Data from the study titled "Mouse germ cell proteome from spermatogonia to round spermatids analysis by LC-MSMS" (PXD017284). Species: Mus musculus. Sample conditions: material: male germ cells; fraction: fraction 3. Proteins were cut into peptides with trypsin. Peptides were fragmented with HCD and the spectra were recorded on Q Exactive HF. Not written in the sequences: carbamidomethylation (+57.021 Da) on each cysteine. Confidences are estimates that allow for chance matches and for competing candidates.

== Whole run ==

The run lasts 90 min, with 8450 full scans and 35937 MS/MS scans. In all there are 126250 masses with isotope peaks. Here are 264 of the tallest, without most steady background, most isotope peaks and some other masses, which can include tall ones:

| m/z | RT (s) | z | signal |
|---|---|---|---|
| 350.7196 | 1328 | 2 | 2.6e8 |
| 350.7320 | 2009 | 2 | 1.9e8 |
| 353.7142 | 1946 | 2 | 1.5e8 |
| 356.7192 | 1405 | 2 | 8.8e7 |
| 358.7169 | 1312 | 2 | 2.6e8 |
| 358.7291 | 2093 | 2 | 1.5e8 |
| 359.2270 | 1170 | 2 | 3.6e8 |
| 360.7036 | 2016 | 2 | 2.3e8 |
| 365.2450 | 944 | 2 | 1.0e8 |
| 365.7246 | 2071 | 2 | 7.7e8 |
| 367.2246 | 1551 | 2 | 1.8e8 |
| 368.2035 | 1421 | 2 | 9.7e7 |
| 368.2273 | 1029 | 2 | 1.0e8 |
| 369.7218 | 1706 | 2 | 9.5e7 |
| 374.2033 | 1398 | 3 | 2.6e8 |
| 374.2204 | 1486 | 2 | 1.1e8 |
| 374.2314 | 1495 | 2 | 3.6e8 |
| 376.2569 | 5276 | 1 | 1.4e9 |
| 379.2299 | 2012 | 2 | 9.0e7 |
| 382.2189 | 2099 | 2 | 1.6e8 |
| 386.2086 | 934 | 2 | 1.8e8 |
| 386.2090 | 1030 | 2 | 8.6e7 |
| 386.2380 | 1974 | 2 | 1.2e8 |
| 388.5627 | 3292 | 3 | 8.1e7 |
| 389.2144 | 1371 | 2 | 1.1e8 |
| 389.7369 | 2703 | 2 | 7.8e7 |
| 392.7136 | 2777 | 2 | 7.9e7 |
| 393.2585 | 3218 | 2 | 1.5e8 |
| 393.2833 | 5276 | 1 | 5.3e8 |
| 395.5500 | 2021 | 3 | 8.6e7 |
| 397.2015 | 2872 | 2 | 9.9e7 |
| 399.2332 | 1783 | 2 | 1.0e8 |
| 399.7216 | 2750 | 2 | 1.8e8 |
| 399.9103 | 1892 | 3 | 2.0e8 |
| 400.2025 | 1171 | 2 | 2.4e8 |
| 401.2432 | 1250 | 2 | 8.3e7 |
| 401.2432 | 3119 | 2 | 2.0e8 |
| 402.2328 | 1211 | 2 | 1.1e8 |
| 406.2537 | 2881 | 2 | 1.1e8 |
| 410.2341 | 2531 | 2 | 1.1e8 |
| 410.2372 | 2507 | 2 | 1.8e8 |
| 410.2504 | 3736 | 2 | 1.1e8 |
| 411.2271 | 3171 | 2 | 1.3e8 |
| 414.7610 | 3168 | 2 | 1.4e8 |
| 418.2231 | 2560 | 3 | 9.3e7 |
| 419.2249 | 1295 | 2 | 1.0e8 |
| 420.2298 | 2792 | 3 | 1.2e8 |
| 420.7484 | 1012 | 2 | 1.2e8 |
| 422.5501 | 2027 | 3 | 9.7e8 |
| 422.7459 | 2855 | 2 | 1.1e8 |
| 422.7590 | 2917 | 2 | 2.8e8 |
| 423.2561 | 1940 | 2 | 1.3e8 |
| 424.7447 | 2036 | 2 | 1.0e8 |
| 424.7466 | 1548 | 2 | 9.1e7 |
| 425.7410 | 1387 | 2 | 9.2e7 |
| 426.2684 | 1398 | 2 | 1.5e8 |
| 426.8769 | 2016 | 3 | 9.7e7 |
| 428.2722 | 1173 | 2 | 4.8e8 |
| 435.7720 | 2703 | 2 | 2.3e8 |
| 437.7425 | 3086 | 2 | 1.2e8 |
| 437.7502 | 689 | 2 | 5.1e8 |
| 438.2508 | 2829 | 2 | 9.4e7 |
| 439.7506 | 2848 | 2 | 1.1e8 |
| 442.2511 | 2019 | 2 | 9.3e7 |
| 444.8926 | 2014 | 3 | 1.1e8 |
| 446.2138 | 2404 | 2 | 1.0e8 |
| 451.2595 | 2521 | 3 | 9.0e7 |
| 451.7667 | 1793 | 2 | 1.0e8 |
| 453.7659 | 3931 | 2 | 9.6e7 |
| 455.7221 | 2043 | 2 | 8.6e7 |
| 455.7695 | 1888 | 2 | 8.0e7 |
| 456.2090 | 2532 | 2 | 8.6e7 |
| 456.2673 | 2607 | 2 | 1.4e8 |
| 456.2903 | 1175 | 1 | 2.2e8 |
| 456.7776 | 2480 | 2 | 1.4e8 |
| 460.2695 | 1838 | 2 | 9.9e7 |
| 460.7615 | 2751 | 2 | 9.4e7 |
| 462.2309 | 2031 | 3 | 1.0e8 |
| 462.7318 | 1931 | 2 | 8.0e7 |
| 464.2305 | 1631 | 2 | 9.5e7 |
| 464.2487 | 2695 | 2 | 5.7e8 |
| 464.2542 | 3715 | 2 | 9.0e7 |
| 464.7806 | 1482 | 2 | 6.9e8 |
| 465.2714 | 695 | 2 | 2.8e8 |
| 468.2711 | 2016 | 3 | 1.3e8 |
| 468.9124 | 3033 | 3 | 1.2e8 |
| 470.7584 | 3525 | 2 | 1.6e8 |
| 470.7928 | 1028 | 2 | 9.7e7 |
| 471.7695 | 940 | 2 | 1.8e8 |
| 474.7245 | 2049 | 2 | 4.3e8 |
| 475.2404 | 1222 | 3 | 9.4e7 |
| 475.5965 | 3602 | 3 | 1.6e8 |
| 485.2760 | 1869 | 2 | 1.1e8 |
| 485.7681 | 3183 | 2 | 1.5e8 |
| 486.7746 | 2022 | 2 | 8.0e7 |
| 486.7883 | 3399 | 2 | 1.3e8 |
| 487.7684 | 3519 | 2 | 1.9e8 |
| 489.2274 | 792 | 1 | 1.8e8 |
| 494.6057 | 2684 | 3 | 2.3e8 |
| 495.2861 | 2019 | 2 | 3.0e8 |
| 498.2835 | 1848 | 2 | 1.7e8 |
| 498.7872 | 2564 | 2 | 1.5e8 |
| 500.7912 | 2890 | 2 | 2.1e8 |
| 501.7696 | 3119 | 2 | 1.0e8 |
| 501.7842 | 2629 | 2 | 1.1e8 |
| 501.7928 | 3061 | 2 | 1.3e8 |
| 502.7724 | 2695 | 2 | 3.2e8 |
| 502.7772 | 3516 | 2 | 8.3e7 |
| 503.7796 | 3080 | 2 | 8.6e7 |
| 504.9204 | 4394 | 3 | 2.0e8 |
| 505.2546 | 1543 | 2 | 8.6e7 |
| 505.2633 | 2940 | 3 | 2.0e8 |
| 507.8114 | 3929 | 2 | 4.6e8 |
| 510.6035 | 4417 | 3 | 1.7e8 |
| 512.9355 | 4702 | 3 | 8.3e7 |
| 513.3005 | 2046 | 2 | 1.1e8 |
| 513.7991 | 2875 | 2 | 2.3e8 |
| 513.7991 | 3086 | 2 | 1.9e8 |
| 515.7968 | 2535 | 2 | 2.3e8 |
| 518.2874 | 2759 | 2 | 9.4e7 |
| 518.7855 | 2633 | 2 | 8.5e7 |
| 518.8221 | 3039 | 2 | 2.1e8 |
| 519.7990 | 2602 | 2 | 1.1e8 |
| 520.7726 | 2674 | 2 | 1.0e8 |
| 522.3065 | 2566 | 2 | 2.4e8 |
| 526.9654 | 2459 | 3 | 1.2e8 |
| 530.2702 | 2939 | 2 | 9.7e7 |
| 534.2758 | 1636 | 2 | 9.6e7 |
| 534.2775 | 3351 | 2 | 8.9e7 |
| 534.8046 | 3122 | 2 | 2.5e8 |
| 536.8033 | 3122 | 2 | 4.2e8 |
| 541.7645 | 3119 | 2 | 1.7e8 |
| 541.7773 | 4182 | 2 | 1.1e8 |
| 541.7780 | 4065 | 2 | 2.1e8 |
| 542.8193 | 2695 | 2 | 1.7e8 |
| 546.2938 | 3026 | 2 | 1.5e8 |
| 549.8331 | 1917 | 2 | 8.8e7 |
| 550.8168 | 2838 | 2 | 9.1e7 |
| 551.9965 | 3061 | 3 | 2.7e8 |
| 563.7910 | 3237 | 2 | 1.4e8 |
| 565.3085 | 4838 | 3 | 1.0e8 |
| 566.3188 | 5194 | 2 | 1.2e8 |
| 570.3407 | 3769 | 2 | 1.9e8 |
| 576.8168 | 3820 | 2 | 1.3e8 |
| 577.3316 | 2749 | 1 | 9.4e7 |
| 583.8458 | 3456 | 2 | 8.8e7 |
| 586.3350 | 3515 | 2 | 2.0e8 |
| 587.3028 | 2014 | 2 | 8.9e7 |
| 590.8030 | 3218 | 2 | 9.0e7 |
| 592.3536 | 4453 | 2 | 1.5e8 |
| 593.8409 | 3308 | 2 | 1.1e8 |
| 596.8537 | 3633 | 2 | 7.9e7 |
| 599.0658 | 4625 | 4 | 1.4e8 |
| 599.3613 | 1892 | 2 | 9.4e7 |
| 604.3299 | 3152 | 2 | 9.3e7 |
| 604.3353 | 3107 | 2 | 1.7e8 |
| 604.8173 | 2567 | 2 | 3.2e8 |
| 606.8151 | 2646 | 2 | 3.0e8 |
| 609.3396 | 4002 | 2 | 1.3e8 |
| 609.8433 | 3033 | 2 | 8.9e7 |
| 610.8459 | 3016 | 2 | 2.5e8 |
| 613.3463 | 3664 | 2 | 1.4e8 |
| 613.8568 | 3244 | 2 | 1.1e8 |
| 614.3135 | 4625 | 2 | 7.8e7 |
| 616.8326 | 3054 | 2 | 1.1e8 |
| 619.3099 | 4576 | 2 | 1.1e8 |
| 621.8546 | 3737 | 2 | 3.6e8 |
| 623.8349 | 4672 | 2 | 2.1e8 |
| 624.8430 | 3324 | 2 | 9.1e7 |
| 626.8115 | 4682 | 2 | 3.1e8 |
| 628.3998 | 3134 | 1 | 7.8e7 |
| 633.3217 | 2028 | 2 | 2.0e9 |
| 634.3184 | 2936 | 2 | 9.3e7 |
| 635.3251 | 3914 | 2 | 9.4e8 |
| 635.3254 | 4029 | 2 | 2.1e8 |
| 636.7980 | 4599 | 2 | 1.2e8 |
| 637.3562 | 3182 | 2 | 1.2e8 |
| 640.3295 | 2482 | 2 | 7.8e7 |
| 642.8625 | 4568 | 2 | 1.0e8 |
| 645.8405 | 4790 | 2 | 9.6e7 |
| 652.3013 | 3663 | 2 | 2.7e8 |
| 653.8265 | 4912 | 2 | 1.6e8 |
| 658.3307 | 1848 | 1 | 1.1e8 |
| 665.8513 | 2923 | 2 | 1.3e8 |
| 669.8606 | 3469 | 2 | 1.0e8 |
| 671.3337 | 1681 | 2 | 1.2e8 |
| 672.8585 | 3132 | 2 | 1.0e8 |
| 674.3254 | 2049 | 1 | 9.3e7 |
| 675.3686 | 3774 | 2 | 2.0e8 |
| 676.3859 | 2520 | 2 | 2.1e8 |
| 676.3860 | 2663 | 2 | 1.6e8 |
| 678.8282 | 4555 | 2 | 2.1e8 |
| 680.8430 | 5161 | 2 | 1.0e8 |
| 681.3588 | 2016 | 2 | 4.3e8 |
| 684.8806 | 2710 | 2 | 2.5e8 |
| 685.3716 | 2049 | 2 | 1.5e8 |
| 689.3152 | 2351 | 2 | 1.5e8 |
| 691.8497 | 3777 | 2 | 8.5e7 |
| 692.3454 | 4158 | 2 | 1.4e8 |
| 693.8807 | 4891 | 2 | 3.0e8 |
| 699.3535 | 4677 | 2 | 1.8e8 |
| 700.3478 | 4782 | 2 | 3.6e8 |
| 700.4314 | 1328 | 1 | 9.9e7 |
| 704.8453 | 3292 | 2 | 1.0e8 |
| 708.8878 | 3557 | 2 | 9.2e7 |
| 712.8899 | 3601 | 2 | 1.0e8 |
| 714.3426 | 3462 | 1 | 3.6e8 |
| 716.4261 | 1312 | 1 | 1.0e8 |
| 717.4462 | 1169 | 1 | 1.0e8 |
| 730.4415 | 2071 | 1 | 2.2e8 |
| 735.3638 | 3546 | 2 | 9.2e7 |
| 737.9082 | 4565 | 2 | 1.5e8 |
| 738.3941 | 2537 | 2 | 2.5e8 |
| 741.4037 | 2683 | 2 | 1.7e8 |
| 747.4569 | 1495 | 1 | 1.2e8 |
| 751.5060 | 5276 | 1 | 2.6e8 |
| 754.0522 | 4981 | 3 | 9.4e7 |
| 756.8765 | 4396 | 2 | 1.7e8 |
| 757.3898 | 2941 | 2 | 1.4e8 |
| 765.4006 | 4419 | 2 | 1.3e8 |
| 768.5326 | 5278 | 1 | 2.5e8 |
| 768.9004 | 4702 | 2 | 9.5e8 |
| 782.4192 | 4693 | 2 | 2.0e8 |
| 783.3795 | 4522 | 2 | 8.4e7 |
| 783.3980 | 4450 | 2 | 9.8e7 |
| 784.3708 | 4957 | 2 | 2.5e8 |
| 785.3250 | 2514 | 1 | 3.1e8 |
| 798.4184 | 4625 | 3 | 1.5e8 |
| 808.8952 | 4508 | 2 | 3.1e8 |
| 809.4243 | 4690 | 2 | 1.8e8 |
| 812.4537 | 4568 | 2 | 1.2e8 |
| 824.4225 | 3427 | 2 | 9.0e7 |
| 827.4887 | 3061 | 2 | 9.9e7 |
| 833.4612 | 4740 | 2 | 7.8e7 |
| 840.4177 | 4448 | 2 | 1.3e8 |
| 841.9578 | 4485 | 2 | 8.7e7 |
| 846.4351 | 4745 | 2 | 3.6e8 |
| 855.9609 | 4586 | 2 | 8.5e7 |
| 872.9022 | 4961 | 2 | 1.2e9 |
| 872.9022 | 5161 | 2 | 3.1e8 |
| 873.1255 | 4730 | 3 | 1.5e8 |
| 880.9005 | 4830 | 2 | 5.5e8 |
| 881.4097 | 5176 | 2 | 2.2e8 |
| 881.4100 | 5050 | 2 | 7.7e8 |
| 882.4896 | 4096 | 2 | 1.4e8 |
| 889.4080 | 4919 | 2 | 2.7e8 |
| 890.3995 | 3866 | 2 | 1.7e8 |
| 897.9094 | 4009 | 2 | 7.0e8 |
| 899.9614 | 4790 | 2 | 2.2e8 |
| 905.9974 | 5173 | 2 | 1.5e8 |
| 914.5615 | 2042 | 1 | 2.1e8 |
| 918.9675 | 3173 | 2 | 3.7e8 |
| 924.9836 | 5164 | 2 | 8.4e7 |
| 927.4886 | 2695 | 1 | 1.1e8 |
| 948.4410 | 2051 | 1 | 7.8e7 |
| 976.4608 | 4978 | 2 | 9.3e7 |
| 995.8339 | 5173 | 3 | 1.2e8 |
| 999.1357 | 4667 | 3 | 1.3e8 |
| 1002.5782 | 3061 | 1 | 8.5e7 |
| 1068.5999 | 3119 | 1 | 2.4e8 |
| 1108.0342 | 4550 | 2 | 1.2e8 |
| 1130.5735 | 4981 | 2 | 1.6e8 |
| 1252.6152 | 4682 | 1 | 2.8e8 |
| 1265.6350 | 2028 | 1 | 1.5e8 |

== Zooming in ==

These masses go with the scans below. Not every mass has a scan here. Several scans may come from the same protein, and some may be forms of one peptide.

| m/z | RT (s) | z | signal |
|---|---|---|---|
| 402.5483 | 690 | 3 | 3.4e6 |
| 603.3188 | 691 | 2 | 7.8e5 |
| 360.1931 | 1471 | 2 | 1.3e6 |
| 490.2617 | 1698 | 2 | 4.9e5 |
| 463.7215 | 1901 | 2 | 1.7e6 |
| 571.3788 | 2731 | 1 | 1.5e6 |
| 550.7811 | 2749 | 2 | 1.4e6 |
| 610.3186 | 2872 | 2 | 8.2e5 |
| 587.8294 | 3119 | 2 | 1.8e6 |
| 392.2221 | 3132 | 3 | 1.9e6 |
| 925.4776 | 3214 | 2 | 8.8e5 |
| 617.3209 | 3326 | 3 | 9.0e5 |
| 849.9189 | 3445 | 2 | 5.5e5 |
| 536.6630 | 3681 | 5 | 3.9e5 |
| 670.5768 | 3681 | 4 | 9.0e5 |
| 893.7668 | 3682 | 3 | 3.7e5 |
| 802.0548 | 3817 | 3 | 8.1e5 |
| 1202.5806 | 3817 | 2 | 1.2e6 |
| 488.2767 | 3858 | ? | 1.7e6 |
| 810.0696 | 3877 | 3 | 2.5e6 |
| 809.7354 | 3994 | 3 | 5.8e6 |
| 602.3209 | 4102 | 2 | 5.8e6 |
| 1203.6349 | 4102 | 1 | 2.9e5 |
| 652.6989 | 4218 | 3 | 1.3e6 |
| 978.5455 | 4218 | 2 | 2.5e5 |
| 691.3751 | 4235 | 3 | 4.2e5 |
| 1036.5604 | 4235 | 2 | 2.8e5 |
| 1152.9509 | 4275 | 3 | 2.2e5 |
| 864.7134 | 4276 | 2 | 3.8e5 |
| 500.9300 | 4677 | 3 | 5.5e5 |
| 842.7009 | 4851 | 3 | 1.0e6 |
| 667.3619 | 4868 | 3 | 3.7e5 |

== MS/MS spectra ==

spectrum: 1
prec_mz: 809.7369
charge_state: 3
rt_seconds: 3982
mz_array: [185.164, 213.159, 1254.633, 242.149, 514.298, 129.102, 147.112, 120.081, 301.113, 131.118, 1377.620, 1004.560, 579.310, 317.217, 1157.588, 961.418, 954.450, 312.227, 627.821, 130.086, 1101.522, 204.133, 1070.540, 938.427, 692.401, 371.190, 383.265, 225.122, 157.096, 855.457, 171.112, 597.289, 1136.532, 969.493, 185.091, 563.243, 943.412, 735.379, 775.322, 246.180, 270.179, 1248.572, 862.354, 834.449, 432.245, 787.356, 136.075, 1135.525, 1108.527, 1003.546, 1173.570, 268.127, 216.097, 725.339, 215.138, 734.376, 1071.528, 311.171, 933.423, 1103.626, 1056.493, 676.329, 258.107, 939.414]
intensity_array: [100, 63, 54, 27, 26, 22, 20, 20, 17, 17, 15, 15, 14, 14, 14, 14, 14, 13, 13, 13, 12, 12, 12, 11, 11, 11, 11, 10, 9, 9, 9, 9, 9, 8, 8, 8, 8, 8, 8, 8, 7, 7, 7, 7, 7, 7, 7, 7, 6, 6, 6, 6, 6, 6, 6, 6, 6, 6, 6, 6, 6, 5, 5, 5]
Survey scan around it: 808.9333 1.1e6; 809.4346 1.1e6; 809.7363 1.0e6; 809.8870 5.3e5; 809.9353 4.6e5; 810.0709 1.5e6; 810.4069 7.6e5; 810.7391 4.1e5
Proposed sequence: IVSSGN[Deamidated]GKNESVPSTNYLFDAVK
Reliability: favoured
Other candidates: IVSSGNGKN[Deamidated]ESVPSTNYLFDAVK (outside chance)
These differ only in where the modification sits.
Source protein: Cohesin subunit SA-3 (Stag3, O70576)
Peak identities (best match): 120.081 (imm. F); 129.102 (y1-H2O); 130.086 (y1-NH3); 136.075 (imm. Y); 147.112 (y1); 157.096 (internal PS-CO); 171.112 (internal AV); 185.091 (internal PS); 185.164 (a2); 213.159 (b2); 216.097 (internal TN); 246.180 (y2); 317.217 (y3); 371.190 (internal SVPS); 432.245 (y4); 563.243 (internal PSTNY); 579.310 (y5); 627.821 (y11(2+)); 676.329 (internal PSTNYL); 692.401 (y6); 855.457 (y7); 969.493 (y8); 1056.493 (b11-H2O); 1070.540 (y9); 1157.588 (y10); 1173.570 (b12); 1254.633 (y11)

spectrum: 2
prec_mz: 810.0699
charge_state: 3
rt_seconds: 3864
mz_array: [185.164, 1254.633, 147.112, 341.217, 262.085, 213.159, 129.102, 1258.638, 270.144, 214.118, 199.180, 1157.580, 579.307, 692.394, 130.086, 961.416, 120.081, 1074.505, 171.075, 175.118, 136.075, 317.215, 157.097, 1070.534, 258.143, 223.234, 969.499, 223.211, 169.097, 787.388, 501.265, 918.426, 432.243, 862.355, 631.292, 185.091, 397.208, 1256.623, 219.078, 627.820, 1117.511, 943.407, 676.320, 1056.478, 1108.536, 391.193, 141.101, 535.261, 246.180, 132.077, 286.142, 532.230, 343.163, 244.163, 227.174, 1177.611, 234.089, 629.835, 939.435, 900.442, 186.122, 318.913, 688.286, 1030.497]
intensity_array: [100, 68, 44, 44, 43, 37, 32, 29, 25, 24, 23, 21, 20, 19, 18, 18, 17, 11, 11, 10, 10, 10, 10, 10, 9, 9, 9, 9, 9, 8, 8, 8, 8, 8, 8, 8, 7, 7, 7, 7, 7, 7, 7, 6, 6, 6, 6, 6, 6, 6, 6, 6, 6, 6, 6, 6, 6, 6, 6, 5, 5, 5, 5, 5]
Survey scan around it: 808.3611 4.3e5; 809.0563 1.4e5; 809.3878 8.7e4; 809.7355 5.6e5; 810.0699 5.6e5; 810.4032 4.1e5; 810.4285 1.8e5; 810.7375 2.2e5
Proposed sequence: IVSSGN[Deamidated]GKNESVPSTNYLFDAVK as its M+1 isotope
Reliability: favoured
Other candidates: IVSSGNGKN[Deamidated]ESVPSTNYLFDAVK as its M+1 isotope (outside chance)
Source protein: Cohesin subunit SA-3 (Stag3, O70576)
Peak identities (best match): 120.081 (imm. F); 129.102 (y1-H2O); 130.086 (y1-NH3); 136.075 (imm. Y); 147.112 (y1); 157.097 (internal PS-CO); 185.091 (internal PS); 185.164 (a2); 186.122 (internal GK); 213.159 (b2); 246.180 (y2); 317.215 (y3); 432.243 (y4); 579.307 (y5); 627.820 (y11(2+)); 692.394 (y6); 969.499 (y8); 1074.505 (b11); 1157.580 (y10); 1254.633 (y11)

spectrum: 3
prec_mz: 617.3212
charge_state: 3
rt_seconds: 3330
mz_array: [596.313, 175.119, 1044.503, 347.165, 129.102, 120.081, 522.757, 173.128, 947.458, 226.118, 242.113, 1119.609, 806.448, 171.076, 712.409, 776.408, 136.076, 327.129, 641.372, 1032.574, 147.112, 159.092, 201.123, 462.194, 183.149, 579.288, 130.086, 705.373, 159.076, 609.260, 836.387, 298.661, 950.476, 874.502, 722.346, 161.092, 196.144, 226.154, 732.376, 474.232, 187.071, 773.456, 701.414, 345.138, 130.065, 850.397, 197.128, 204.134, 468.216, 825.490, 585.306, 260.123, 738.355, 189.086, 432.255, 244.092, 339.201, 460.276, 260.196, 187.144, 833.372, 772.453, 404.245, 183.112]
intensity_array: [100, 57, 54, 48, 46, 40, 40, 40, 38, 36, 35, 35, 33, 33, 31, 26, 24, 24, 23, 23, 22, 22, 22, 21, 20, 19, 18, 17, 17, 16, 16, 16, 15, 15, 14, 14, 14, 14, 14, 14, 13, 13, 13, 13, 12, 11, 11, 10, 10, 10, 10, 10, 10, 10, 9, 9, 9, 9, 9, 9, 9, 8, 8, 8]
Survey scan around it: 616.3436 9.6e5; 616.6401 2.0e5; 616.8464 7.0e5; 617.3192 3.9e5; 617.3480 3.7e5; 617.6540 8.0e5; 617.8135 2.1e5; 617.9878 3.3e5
Proposed sequence: KPAQGNPLPPQIFN[Deamidated]GDR
Reliability: secure
Source protein: SH3 domain-binding glutamic acid-rich-like protein 2 (Sh3bgrl2, Q8BG73)
Peak identities: 120.081 (imm. F); 175.119 (y1); 226.154 (b2); 298.661 (b6(2+)); 339.201 (internal PQI); 347.165 (y3); 462.194 (y4); 468.216 (internal PAQGN); 474.232 (y8(2+)); 522.757 (y9(2+)); 579.288 (b6-NH3); 596.313 (b6); 609.260 (y5); 722.346 (y6); 806.448 (b8); 833.372 (y7-NH3); 850.397 (y7); 947.458 (y8); 1044.503 (y9)

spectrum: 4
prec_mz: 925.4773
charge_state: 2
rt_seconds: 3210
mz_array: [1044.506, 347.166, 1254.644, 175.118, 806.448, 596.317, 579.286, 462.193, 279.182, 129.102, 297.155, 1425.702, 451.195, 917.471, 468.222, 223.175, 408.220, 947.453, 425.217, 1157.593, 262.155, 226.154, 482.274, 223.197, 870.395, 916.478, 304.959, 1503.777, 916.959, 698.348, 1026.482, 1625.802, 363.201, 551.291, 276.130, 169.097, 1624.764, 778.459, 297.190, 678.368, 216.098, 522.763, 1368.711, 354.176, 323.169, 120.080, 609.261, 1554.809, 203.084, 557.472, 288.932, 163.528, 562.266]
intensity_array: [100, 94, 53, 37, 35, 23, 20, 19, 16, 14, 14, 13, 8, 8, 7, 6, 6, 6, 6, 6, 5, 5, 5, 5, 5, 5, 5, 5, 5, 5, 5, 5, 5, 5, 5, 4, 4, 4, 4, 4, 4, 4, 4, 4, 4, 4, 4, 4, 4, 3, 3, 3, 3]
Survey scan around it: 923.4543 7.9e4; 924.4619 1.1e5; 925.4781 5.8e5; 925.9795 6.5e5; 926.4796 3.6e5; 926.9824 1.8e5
Same neutral mass as scan 3, at another charge, but 2 min earlier. Shared peaks include scan 3's b8, y1, y3, y4, y5, y8, y9 and y9(2+).
Proposed sequence: KPAQGNPLPPQIFN[Deamidated]GDR
Reliability: secure
Source protein: SH3 domain-binding glutamic acid-rich-like protein 2 (Sh3bgrl2, Q8BG73)
Peak identities: 120.080 (imm. F); 169.097 (internal PA); 175.118 (y1); 226.154 (b2); 279.182 (b3-H2O); 297.155 (internal PAQ); 297.190 (b3); 323.169 (internal PPQ); 347.166 (y3); 354.176 (internal PAQG); 408.220 (b4-NH3); 462.193 (y4); 468.222 (internal PAQGN); 482.274 (b5); 522.763 (y9(2+)); 579.286 (b6-NH3); 596.317 (b6); 609.261 (y5); 698.348 (internal PPQIFN[Deamidated]); 778.459 (a8); 806.448 (b8); 916.478 (prec-H2O(2+)); 916.959 (prec-NH3(2+)); 947.453 (y8); 1044.506 (y9); 1157.593 (y10); 1254.644 (y11); 1425.702 (y13); 1503.777 (b14)

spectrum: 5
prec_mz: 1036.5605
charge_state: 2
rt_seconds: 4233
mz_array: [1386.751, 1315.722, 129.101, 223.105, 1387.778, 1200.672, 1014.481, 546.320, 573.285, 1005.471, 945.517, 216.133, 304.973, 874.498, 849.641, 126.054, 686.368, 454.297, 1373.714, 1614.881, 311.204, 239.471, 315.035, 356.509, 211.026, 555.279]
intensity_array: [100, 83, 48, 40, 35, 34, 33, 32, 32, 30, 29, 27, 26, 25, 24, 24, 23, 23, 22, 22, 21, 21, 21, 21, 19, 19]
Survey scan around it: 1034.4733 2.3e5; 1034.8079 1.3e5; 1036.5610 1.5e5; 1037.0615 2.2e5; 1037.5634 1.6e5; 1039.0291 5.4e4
Proposed sequence: SKLEDIAN[Deamidated]AALAASAVTQVAK
Reliability: probable
Source protein: Sec1 family domain-containing protein 1 (Scfd1, Q8BRF7)
Peak identities: 129.101 (y1-H2O); 216.133 (b2); 311.204 (b3-H2O); 546.320 (y5); 555.279 (b5-H2O); 573.285 (b5); 686.368 (b6); 874.498 (y9); 1200.672 (y13); 1315.722 (y14); 1386.751 (y15); 1614.881 (y17)

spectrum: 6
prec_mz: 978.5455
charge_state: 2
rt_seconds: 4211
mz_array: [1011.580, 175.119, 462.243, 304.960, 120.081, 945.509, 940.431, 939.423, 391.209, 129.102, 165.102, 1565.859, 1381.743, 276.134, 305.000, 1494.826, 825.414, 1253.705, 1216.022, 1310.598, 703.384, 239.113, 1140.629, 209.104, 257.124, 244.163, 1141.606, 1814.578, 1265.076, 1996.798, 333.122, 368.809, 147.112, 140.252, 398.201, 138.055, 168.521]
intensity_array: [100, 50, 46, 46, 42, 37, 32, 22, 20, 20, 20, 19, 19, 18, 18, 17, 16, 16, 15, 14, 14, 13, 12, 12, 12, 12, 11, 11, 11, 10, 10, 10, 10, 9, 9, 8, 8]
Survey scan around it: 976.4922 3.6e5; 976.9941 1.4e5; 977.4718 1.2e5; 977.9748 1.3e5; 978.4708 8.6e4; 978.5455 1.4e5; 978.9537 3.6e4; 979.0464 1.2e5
Proposed sequence: PGVHALQLEPPTVVETLR
Reliability: probable
Source protein: 1-phosphatidylinositol 4,5-bisphosphate phosphodiesterase beta-3 (Plcb3, P51432)
Peak identities: 175.119 (y1); 209.104 (internal HA); 391.209 (b4); 462.243 (b5); 703.384 (b7); 945.509 (b9); 1011.580 (y9); 1140.629 (y10); 1253.705 (y11); 1381.743 (y12); 1494.826 (y13); 1565.859 (y14)

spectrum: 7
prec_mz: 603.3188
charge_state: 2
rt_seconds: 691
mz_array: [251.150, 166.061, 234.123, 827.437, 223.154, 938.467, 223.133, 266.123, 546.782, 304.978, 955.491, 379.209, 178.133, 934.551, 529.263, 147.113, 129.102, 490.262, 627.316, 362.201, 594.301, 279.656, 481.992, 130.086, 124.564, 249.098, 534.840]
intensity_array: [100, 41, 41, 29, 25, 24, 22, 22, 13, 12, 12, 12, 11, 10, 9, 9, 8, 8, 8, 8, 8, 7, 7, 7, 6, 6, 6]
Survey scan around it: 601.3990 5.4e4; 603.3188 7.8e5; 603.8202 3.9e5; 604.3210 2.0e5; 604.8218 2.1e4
Proposed sequence: LHQSLHQSQK
Reliability: secure
Source protein: Zinc finger and BTB domain-containing protein 11 (Zbtb11, G5E8B9)
Peak identities: 129.102 (y1-H2O); 130.086 (y1-NH3); 147.113 (y1); 223.154 (a2); 251.150 (b2); 266.123 (internal HQ); 362.201 (y3); 379.209 (b3); 490.262 (y4); 546.782 (y9(2+)); 627.316 (y5); 827.437 (y7); 938.467 (y8-NH3); 955.491 (y8)

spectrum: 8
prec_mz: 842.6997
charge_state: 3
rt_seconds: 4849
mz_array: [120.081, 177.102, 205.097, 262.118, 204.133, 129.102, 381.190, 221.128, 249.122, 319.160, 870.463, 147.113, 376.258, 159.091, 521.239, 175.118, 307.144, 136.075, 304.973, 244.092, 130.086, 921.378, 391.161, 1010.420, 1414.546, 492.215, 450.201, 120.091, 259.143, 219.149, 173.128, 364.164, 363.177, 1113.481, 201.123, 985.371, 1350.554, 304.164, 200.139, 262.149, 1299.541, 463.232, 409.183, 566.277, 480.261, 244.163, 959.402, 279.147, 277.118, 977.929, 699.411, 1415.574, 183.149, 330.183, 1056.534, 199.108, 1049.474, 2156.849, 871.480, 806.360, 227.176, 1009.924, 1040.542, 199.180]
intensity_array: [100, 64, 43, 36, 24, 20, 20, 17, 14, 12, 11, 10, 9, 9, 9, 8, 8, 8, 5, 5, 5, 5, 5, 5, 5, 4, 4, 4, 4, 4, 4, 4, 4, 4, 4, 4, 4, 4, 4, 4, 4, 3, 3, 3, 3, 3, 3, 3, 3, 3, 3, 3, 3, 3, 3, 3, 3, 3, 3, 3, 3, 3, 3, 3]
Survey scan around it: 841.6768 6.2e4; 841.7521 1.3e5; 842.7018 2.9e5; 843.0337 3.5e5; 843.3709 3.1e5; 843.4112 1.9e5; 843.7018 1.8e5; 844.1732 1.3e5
Proposed sequence: unidentified

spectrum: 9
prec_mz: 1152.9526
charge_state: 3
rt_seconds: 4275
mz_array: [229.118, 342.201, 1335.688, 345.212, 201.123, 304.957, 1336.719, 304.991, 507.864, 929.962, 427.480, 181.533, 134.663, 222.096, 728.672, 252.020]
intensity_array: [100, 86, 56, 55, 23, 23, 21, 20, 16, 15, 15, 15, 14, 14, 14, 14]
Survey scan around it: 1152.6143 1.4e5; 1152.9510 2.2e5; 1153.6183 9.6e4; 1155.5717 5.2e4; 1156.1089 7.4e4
Proposed sequence: DLIVPTGNPQDGKDLIVPTGNPQDGKDLIVPTK as its M+2 isotope
Reliability: uncertain
Source protein: Tip-associated protein (Nxf2, Q4ZGD8), if the peptide is right
Peak identities: 201.123 (a2); 229.118 (b2); 342.201 (b3); 345.212 (y3); 1335.688 (b13)

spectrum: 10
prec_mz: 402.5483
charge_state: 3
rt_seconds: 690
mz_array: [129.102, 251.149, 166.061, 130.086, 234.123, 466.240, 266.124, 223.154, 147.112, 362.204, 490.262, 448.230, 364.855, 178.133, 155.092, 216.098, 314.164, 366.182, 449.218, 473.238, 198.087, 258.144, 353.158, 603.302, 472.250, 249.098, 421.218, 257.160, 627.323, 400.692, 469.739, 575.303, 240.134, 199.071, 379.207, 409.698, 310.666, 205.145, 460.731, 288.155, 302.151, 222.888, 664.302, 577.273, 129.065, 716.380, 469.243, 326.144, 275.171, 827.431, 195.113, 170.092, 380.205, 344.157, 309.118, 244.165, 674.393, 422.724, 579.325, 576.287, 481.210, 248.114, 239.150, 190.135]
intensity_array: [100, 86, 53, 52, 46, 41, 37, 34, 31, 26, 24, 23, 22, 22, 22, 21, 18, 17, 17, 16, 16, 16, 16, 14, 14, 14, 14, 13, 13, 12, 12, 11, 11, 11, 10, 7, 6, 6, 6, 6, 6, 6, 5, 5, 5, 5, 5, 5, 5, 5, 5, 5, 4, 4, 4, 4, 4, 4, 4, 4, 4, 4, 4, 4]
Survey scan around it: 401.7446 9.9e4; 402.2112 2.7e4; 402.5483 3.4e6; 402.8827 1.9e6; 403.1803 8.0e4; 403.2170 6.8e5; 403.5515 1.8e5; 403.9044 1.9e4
The same neutral mass as scan 7, at another charge and at about the same time. Recurring here: that scan's b2, b3, y1, y3, y4, y5 and y7.
Proposed sequence: LHQSLHQSQK
Reliability: secure
Source protein: Zinc finger and BTB domain-containing protein 11 (Zbtb11, G5E8B9)
Peak identities: 129.102 (y1-H2O); 130.086 (y1-NH3); 147.112 (y1); 198.087 (internal QS-H2O); 216.098 (internal QS); 223.154 (a2); 251.149 (b2); 257.160 (y2-H2O); 258.144 (y2-NH3); 266.124 (internal HQ); 275.171 (y2); 314.164 (y5(2+)); 326.144 (internal QSQ-H2O); 344.157 (internal QSQ); 353.158 (internal HQS); 362.204 (y3); 364.855 (y9(3+)); 379.207 (b3); 422.724 (b7(2+)); 448.230 (b4-H2O); 449.218 (b4-NH3); 466.240 (b4); 469.243 (y8-H2O(2+)); 469.739 (y8-NH3(2+)); 472.250 (y4-H2O); 473.238 (y4-NH3); 490.262 (y4); 579.325 (b5); 627.323 (y5); 716.380 (b6); 827.431 (y7)

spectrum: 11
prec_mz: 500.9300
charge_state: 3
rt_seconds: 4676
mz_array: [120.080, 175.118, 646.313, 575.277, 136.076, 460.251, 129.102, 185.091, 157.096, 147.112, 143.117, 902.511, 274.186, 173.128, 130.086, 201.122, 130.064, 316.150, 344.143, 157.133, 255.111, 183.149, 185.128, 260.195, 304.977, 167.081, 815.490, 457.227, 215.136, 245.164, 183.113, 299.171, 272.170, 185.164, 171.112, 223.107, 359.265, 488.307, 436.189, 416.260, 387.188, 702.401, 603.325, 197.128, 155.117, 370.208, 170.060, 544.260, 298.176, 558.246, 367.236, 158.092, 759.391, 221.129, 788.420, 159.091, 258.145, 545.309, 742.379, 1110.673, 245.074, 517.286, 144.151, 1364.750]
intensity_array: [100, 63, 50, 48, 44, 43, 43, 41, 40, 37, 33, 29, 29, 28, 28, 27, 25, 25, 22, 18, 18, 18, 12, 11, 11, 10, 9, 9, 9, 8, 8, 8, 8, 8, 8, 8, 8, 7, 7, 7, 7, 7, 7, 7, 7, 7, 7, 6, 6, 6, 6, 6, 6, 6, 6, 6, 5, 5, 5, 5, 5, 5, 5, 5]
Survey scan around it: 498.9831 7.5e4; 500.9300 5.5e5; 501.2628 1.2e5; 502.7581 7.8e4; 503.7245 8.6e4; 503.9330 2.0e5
Proposed sequence: GLQAVMAALAN[Deamidated]GEVR
Reliability: secure
Source protein: BBSome complex member BBS1 (Bbs1, Q3V3N7)
Peak identities: 143.117 (a2); 158.092 (y1-NH3); 171.112 (b2); 175.118 (y1); 274.186 (y2); 299.171 (b3); 370.208 (b4); 460.251 (y4); 558.246 (y5-NH3); 575.277 (y5); 646.313 (y6); 742.379 (b8); 759.391 (y7)

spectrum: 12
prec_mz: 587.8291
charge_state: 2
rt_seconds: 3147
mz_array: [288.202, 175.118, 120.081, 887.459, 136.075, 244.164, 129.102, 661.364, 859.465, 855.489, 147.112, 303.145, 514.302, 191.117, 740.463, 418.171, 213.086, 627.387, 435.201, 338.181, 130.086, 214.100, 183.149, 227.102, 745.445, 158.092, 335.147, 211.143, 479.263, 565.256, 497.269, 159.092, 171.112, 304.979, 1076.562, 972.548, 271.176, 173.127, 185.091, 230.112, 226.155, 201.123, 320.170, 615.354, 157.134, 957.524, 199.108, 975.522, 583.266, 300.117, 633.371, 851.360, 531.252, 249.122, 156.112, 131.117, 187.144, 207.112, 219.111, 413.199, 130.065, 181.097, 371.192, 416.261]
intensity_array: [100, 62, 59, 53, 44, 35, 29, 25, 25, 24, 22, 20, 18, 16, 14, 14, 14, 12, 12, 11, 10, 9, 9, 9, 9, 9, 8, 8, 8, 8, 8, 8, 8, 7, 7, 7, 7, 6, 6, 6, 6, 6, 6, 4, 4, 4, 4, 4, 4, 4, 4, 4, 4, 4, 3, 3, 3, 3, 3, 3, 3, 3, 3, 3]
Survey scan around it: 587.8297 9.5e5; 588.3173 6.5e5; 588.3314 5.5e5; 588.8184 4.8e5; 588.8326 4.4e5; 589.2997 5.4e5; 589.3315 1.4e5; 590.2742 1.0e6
Proposed sequence: YRDILPEIR
Reliability: secure
Source protein: Cohesin subunit SA-3 (Stag3, O70576)
Peak identities: 136.075 (imm. Y); 158.092 (y1-NH3); 175.118 (y1); 183.149 (internal LP-CO); 199.108 (internal PE-CO); 211.143 (internal LP); 227.102 (internal PE); 271.176 (y2-NH3); 288.202 (y2); 303.145 (b2-NH3); 320.170 (b2); 418.171 (b3-NH3); 435.201 (b3); 497.269 (y4-NH3); 514.302 (y4); 531.252 (b4-NH3); 627.387 (y5); 633.371 (a5); 661.364 (b5); 740.463 (y6); 855.489 (y7); 859.465 (a7); 887.459 (b7)

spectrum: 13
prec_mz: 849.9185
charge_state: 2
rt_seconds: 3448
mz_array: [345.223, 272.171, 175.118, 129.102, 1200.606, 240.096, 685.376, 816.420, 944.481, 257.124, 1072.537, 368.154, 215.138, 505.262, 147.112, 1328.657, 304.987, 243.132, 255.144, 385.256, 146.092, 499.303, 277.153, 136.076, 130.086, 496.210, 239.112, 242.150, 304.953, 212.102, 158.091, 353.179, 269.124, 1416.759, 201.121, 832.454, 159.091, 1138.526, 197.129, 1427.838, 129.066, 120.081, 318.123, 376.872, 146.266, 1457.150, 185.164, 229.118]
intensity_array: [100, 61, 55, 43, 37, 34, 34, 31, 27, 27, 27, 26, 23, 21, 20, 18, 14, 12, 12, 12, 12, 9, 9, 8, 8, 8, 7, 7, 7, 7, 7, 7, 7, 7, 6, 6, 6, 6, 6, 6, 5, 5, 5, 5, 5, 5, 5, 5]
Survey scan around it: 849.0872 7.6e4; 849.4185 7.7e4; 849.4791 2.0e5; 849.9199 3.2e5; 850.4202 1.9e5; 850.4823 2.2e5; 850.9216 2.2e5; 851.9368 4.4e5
Proposed sequence: LEQQQQQMWNLPR
Reliability: secure
Source protein: ELL-associated factor 2 (Eaf2, Q91ZD6)
Peak identities: 158.091 (y1-NH3); 159.091 (imm. W); 175.118 (y1); 215.138 (a2); 243.132 (b2); 255.144 (y2-NH3); 257.124 (internal QQ); 272.171 (y2); 353.179 (b3-H2O); 385.256 (y3); 499.303 (y4); 685.376 (y5); 816.420 (y6); 944.481 (y7); 1072.537 (y8); 1200.606 (y9); 1328.657 (y10)

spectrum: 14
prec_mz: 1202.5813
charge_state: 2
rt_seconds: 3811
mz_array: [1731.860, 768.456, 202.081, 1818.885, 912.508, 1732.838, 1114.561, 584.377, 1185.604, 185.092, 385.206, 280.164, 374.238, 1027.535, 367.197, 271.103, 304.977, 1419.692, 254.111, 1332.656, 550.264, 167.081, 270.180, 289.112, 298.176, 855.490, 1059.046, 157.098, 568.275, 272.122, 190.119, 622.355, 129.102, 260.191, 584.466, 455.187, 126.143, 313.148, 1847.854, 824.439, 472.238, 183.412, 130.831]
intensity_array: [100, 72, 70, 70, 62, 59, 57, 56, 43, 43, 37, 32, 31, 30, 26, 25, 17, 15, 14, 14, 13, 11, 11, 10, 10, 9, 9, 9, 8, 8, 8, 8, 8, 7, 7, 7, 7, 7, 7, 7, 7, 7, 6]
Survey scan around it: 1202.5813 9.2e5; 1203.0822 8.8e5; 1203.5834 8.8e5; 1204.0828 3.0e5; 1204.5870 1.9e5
Proposed sequence: NSSPSISPNTSFASDGSPSPLGGIK
Reliability: secure
Source protein: 5'-3' exoribonuclease 2 (Xrn2, Q9DBR1)
Peak identities: 129.102 (y1-H2O); 157.098 (internal SP-CO); 167.081 (internal SP-H2O); 185.092 (internal SP); 202.081 (b2); 254.111 (internal SSP-H2O); 260.191 (y2); 271.103 (b3-H2O); 272.122 (internal SSP); 280.164 (internal PSI-H2O); 289.112 (b3); 298.176 (internal PSI); 313.148 (internal PNT); 374.238 (y4); 385.206 (internal SPSI); 455.187 (b5-H2O); 568.275 (b6-H2O); 584.377 (y6); 768.456 (y8); 855.490 (y9); 912.508 (y10); 1027.535 (y11); 1114.561 (y12); 1185.604 (y13); 1332.656 (y14); 1419.692 (y15); 1731.860 (y18); 1818.885 (y19)

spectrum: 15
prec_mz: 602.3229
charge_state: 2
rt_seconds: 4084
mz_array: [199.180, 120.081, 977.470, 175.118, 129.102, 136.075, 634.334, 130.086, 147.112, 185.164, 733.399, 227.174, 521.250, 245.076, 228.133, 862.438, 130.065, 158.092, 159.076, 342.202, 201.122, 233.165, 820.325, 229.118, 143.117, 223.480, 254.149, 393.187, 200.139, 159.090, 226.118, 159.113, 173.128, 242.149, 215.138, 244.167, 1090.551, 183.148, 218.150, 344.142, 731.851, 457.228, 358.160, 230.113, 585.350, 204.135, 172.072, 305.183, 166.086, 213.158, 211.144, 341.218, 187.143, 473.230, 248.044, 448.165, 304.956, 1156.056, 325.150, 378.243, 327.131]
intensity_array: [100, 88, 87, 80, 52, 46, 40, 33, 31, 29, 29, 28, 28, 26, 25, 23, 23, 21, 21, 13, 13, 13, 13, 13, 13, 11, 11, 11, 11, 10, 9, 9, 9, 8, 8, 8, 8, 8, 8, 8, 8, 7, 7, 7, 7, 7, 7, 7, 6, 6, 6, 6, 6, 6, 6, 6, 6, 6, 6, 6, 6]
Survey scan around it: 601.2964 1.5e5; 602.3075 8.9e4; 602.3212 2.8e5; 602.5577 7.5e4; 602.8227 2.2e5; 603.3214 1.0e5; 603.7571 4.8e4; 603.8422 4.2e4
Proposed sequence: LLDEVIQSMR
Reliability: secure
Source protein: Exosome complex component RRP43 (Exosc8, Q9D753)
Peak identities: 158.092 (y1-NH3); 175.118 (y1); 185.164 (internal VI-CO); 199.180 (a2); 201.122 (internal LD-CO); 213.158 (internal VI); 227.174 (b2); 229.118 (internal LD); 242.149 (internal IQ); 245.076 (internal DE); 341.218 (internal VIQ); 342.202 (b3); 344.142 (internal DEV); 358.160 (internal LDE); 393.187 (y3); 457.228 (internal LDEV); 521.250 (y4); 634.334 (y5); 733.399 (y6); 862.438 (y7); 977.470 (y8); 1090.551 (y9)

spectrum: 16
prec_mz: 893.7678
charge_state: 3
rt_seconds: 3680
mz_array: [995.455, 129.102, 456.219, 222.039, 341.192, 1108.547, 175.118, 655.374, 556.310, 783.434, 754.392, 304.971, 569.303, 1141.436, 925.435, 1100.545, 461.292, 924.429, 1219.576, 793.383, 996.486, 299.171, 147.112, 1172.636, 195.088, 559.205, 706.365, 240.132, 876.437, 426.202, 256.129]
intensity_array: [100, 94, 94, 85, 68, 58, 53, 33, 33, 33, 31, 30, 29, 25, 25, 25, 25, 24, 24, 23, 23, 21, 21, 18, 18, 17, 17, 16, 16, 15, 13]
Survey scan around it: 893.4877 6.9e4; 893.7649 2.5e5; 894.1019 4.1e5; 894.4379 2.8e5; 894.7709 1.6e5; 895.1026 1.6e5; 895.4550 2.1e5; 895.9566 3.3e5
Proposed sequence: KENALVQMADGSQAQLAMSHLN[Deamidated]GHK
Reliability: secure
Source protein: Polypyrimidine tract-binding protein 1 (Ptbp1, P17225)
Peak identities: 129.102 (y1-H2O); 147.112 (y1); 195.088 (internal GH); 240.132 (b2-H2O); 299.171 (internal NAL); 341.192 (y3); 426.202 (b4-NH3); 456.219 (y4); 556.310 (b5); 569.303 (y5); 655.374 (b6); 706.365 (y6); 783.434 (b7); 793.383 (y7); 924.429 (y8); 925.435 (y8 iso1); 995.455 (y9); 1100.545 (b10); 1108.547 (y10); 1219.576 (y11-NH3)

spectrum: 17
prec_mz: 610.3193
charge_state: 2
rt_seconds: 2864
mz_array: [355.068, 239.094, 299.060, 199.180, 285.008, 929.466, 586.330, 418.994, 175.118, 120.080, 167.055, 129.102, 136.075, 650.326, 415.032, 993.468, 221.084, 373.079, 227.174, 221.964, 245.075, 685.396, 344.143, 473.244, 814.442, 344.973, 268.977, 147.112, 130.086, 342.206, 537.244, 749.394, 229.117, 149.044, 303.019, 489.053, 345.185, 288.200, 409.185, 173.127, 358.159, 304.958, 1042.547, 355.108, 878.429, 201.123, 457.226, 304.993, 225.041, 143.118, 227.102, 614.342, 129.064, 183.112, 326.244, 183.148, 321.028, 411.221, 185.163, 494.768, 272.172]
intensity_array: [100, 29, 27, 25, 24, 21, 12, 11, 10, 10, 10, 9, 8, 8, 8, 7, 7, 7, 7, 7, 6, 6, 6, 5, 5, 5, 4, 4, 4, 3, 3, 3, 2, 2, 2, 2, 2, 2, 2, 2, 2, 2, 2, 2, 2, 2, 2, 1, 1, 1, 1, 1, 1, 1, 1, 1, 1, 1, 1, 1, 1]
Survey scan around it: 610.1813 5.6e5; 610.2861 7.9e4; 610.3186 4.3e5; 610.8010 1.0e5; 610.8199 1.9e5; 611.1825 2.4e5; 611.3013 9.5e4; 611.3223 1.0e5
Compared with scan 15, the neutral mass is about 15.99 Da heavier. Shared peaks include scan 15's b2 and y1. Shifted by that mass: scan 15's y3 to 409.185, y4 to 537.244, y5 to 650.326, y6 to 749.394, y7 to 878.429.
Proposed sequence: LLDEVIQSM[Oxidation]R
Reliability: secure
Source protein: Exosome complex component RRP43 (Exosc8, Q9D753)
Peak identities: 175.118 (y1); 199.180 (a2); 227.174 (b2); 345.185 (y3-CH4SO); 409.185 (y3); 473.244 (y4-CH4SO); 537.244 (y4); 586.330 (y5-CH4SO); 650.326 (y5); 685.396 (y6-CH4SO); 749.394 (y6); 814.442 (y7-CH4SO); 878.429 (y7); 929.466 (y8-CH4SO); 993.468 (y8); 1042.547 (y9-CH4SO)

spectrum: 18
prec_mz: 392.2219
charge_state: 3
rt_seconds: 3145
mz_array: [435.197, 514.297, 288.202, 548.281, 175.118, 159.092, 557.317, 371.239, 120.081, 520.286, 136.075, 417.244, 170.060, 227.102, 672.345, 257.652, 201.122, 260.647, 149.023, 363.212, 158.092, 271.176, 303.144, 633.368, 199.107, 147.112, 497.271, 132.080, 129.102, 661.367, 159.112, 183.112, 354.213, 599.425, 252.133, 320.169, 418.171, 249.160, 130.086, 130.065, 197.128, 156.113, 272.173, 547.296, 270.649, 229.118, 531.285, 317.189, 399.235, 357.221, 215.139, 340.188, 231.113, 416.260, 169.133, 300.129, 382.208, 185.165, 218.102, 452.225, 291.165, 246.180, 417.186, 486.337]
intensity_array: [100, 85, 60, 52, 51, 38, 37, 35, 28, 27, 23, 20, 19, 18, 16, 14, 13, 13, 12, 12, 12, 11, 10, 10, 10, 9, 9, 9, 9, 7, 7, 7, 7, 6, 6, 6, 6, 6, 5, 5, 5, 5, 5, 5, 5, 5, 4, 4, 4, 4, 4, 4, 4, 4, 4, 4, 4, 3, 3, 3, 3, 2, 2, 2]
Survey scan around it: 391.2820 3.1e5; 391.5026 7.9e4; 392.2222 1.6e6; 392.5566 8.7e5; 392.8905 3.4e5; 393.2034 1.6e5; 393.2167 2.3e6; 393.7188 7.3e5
The same neutral mass as scan 12, in a different charge state and at about the same time. Shared peaks include scan 12's b2, b3, b5, y1, y2 and y4.
Proposed sequence: YRDILPEIR
Reliability: secure
Source protein: Cohesin subunit SA-3 (Stag3, O70576)
Peak identities: 136.075 (imm. Y); 158.092 (y1-NH3); 175.118 (y1); 199.107 (internal PE-CO); 201.122 (internal DI-CO); 218.102 (b3(2+)); 227.102 (internal PE); 229.118 (internal DI); 257.652 (y4(2+)); 271.176 (y2-NH3); 288.202 (y2); 303.144 (b2-NH3); 320.169 (b2); 340.188 (internal LPE); 399.235 (y3-H2O); 417.186 (b3-H2O); 417.244 (y3); 418.171 (b3-NH3); 435.197 (b3); 497.271 (y4-NH3); 514.297 (y4); 520.286 (a4); 548.281 (b4); 633.368 (a5); 661.367 (b5)

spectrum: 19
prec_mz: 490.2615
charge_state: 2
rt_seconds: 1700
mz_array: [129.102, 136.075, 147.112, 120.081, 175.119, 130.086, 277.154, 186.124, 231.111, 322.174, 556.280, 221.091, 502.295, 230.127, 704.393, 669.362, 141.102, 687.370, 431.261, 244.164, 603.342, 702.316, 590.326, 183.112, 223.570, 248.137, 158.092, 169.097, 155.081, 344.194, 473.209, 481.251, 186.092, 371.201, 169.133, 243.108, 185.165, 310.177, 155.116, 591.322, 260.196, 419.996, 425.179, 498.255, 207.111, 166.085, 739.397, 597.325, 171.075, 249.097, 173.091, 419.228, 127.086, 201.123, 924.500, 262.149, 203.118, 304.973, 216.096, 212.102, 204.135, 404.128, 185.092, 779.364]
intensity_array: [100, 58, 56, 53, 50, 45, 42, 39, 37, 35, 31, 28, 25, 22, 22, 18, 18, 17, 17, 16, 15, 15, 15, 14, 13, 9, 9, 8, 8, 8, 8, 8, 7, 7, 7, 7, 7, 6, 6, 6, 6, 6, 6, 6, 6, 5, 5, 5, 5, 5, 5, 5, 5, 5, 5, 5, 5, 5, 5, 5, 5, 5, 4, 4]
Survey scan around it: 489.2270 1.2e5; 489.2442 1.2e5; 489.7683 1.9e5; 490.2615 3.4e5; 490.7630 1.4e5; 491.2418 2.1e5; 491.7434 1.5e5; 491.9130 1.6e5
Proposed sequence: QFTTAGNLK
Reliability: secure
Source protein: Zinc finger protein 410 (Znf410, Q8BKX7)
Peak identities: 120.081 (imm. F); 129.102 (y1-H2O); 130.086 (y1-NH3); 147.112 (y1); 243.108 (internal AGN); 248.137 (a2); 260.196 (y2); 431.261 (y4); 481.251 (prec-H2O(2+)); 502.295 (y5); 603.342 (y6); 687.370 (y7-NH3); 702.316 (b7-H2O); 704.393 (y7)

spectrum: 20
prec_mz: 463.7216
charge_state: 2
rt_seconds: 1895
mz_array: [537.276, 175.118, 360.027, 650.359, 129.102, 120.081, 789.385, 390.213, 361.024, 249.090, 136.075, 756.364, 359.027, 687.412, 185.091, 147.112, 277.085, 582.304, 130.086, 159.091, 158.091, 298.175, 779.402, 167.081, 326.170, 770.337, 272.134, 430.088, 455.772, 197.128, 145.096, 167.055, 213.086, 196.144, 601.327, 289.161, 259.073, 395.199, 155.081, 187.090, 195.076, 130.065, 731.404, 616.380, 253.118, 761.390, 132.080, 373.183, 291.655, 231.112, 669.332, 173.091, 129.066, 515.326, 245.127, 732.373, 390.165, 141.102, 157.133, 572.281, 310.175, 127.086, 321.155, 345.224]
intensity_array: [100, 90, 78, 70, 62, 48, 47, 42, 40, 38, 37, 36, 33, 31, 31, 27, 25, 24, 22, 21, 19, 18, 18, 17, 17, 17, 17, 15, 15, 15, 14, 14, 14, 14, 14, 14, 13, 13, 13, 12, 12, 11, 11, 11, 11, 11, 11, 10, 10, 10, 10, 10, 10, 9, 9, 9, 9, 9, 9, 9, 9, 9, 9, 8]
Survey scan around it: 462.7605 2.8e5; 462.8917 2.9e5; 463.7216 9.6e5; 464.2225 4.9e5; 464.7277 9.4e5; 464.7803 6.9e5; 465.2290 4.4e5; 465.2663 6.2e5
Proposed sequence: M[Oxidation]ELFTNR
Reliability: secure
Source protein: Cohesin subunit SA-3 (Stag3, O70576)
Peak identities: 120.081 (imm. F); 158.091 (y1-NH3); 175.118 (y1); 213.086 (b2-CH4SO); 249.090 (a2); 259.073 (b2-H2O); 272.134 (y2-NH3); 277.085 (b2); 289.161 (y2); 326.170 (b3-CH4SO); 373.183 (y3-NH3); 390.165 (b3); 390.213 (y3); 537.276 (y4); 650.359 (y5); 761.390 (y6-H2O); 779.402 (y6)

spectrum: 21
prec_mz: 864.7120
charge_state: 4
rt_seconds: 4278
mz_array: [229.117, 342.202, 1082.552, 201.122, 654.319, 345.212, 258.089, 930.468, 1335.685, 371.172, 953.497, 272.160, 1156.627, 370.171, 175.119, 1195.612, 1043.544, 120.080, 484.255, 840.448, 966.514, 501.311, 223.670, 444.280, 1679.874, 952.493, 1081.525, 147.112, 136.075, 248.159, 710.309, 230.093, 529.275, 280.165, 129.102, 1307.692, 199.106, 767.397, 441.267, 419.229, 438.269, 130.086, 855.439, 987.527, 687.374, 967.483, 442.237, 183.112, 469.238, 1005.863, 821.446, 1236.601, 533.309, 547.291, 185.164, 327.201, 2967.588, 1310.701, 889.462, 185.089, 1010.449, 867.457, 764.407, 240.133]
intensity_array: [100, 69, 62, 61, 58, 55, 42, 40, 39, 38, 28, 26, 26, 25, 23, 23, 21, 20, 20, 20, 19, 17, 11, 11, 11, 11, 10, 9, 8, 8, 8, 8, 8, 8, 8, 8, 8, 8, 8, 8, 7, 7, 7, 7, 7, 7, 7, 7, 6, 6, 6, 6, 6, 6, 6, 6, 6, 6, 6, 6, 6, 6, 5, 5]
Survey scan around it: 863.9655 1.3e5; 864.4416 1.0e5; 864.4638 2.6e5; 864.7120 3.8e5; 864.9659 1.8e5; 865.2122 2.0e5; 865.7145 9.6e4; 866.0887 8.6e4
Proposed sequence: DLIVPTGNPQDGKDLIVPTGNPQDGKDLIVPTK as its M+1 isotope
Reliability: probable
Source protein: Tip-associated protein (Nxf2, Q4ZGD8)
Peak identities: 129.102 (y1-H2O); 130.086 (y1-NH3); 147.112 (y1); 201.122 (a2); 229.117 (b2); 248.159 (y2); 327.201 (y3-H2O); 342.202 (b3); 345.212 (y3); 370.171 (internal PTGN); 441.267 (b4); 444.280 (y4); 840.448 (y16(2+)); 987.527 (b19(2+)); 1307.692 (a13); 1335.685 (b13)

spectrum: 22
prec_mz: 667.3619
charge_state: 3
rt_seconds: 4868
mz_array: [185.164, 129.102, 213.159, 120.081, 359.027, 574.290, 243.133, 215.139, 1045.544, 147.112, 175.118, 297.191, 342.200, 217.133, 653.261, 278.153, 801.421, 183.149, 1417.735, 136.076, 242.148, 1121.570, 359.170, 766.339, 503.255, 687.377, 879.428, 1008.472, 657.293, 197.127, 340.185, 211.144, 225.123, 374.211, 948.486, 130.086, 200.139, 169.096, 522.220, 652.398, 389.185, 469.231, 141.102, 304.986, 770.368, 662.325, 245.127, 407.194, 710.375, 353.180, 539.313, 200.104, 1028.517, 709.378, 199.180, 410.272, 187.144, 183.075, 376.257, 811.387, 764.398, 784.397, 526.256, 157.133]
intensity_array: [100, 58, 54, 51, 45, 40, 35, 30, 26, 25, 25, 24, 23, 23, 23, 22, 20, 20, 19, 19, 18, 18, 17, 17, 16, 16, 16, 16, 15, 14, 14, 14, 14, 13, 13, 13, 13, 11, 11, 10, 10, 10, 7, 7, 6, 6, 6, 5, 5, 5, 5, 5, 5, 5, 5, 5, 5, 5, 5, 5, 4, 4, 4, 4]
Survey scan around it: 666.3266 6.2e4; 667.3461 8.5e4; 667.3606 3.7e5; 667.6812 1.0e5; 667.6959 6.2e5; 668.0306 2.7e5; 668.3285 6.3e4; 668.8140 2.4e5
Proposed sequence: VLELQPAKLELIMDEMK
Reliability: secure
Source protein: Pumilio homolog 3 (Pum3, Q8BKS9)
Peak identities: 129.102 (y1-H2O); 130.086 (y1-NH3); 147.112 (y1); 185.164 (a2); 213.159 (b2); 278.153 (y2); 297.191 (internal PAK); 342.200 (b3); 389.185 (y3-H2O); 407.194 (y3); 410.272 (internal PAKL); 522.220 (y4); 539.313 (internal PAKLE); 652.398 (internal PAKLEL); 653.261 (y5); 709.378 (y12(2+)); 764.398 (y13-H2O(2+)); 766.339 (y6); 879.428 (y7); 1008.472 (y8); 1417.735 (y12)
Looks chimeric with: IAPLEEGMLPFNLAEAQR [z=3] - 175.118 (y1); 374.211 (y3); 503.255 (y4); 574.290 (y5); 687.377 (y6); 801.421 (y7); 948.486 (y8); 1045.544 (y9)

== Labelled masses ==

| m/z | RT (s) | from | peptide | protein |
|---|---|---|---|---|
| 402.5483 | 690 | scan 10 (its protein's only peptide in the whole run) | LHQSLHQSQK | Zbtb11 (rests on one peptide) |
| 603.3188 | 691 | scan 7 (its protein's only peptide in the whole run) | LHQSLHQSQK | Zbtb11 (rests on one peptide) |
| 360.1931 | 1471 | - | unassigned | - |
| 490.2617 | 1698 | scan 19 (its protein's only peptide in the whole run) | QFTTAGNLK | Znf410 (rests on one peptide) |
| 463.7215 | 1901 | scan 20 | M[Oxidation]ELFTNR | Stag3 |
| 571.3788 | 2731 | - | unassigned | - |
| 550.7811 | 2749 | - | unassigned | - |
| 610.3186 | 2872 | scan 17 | LLDEVIQSM[Oxidation]R | Exosc8 |
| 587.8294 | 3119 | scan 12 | YRDILPEIR | Stag3 |
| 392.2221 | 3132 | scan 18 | YRDILPEIR | Stag3 |
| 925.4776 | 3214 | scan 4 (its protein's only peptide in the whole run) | KPAQGNPLPPQIFN[Deamidated]GDR | Sh3bgrl2 (rests on one peptide) |
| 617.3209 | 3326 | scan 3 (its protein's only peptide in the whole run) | KPAQGNPLPPQIFN[Deamidated]GDR | Sh3bgrl2 (rests on one peptide) |
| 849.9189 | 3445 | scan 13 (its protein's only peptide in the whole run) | LEQQQQQMWNLPR | Eaf2 (rests on one peptide) |
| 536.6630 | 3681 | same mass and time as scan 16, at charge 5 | KENALVQMADGSQAQLAMSHLN[Deamidated]GHK | Ptbp1 |
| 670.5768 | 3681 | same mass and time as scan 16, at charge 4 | KENALVQMADGSQAQLAMSHLN[Deamidated]GHK | Ptbp1 |
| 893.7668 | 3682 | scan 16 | KENALVQMADGSQAQLAMSHLN[Deamidated]GHK | Ptbp1 |
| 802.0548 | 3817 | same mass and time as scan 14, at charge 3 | NSSPSISPNTSFASDGSPSPLGGIK | Xrn2 |
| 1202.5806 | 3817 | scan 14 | NSSPSISPNTSFASDGSPSPLGGIK | Xrn2 |
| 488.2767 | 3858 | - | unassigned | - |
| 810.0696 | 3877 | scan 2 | IVSSGN[Deamidated]GKNESVPSTNYLFDAVK as its M+1 isotope (uncertain) | Stag3 |
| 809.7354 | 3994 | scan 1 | IVSSGN[Deamidated]GKNESVPSTNYLFDAVK (site uncertain) | Stag3 |
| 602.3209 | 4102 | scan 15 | LLDEVIQSMR | Exosc8 |
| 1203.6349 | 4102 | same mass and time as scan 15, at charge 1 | LLDEVIQSMR | Exosc8 |
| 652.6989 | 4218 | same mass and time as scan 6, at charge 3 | PGVHALQLEPPTVVETLR | Plcb3 |
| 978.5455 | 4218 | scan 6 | PGVHALQLEPPTVVETLR | Plcb3 |
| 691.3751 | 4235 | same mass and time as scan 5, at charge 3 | SKLEDIAN[Deamidated]AALAASAVTQVAK | Scfd1 |
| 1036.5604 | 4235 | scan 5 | SKLEDIAN[Deamidated]AALAASAVTQVAK | Scfd1 |
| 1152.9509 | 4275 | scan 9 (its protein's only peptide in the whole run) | DLIVPTGNPQDGKDLIVPTGNPQDGKDLIVPTK as its M+2 isotope (uncertain) | Nxf2, if the peptide is right (rests on one peptide) |
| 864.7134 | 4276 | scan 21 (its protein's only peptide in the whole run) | DLIVPTGNPQDGKDLIVPTGNPQDGKDLIVPTK as its M+1 isotope | Nxf2 (rests on one peptide) |
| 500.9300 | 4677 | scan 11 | GLQAVMAALAN[Deamidated]GEVR | Bbs1 |
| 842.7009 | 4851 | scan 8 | unassigned | - |
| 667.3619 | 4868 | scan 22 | VLELQPAKLELIMDEMK | Pum3 |

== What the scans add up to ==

- Scans 1, 2, 12, 18 and 20: 3 peptides of Cohesin subunit SA-3 (Stag3, O70576). These scans cover residues 98-120, 328-336 and 395-401 of its 1240 residues.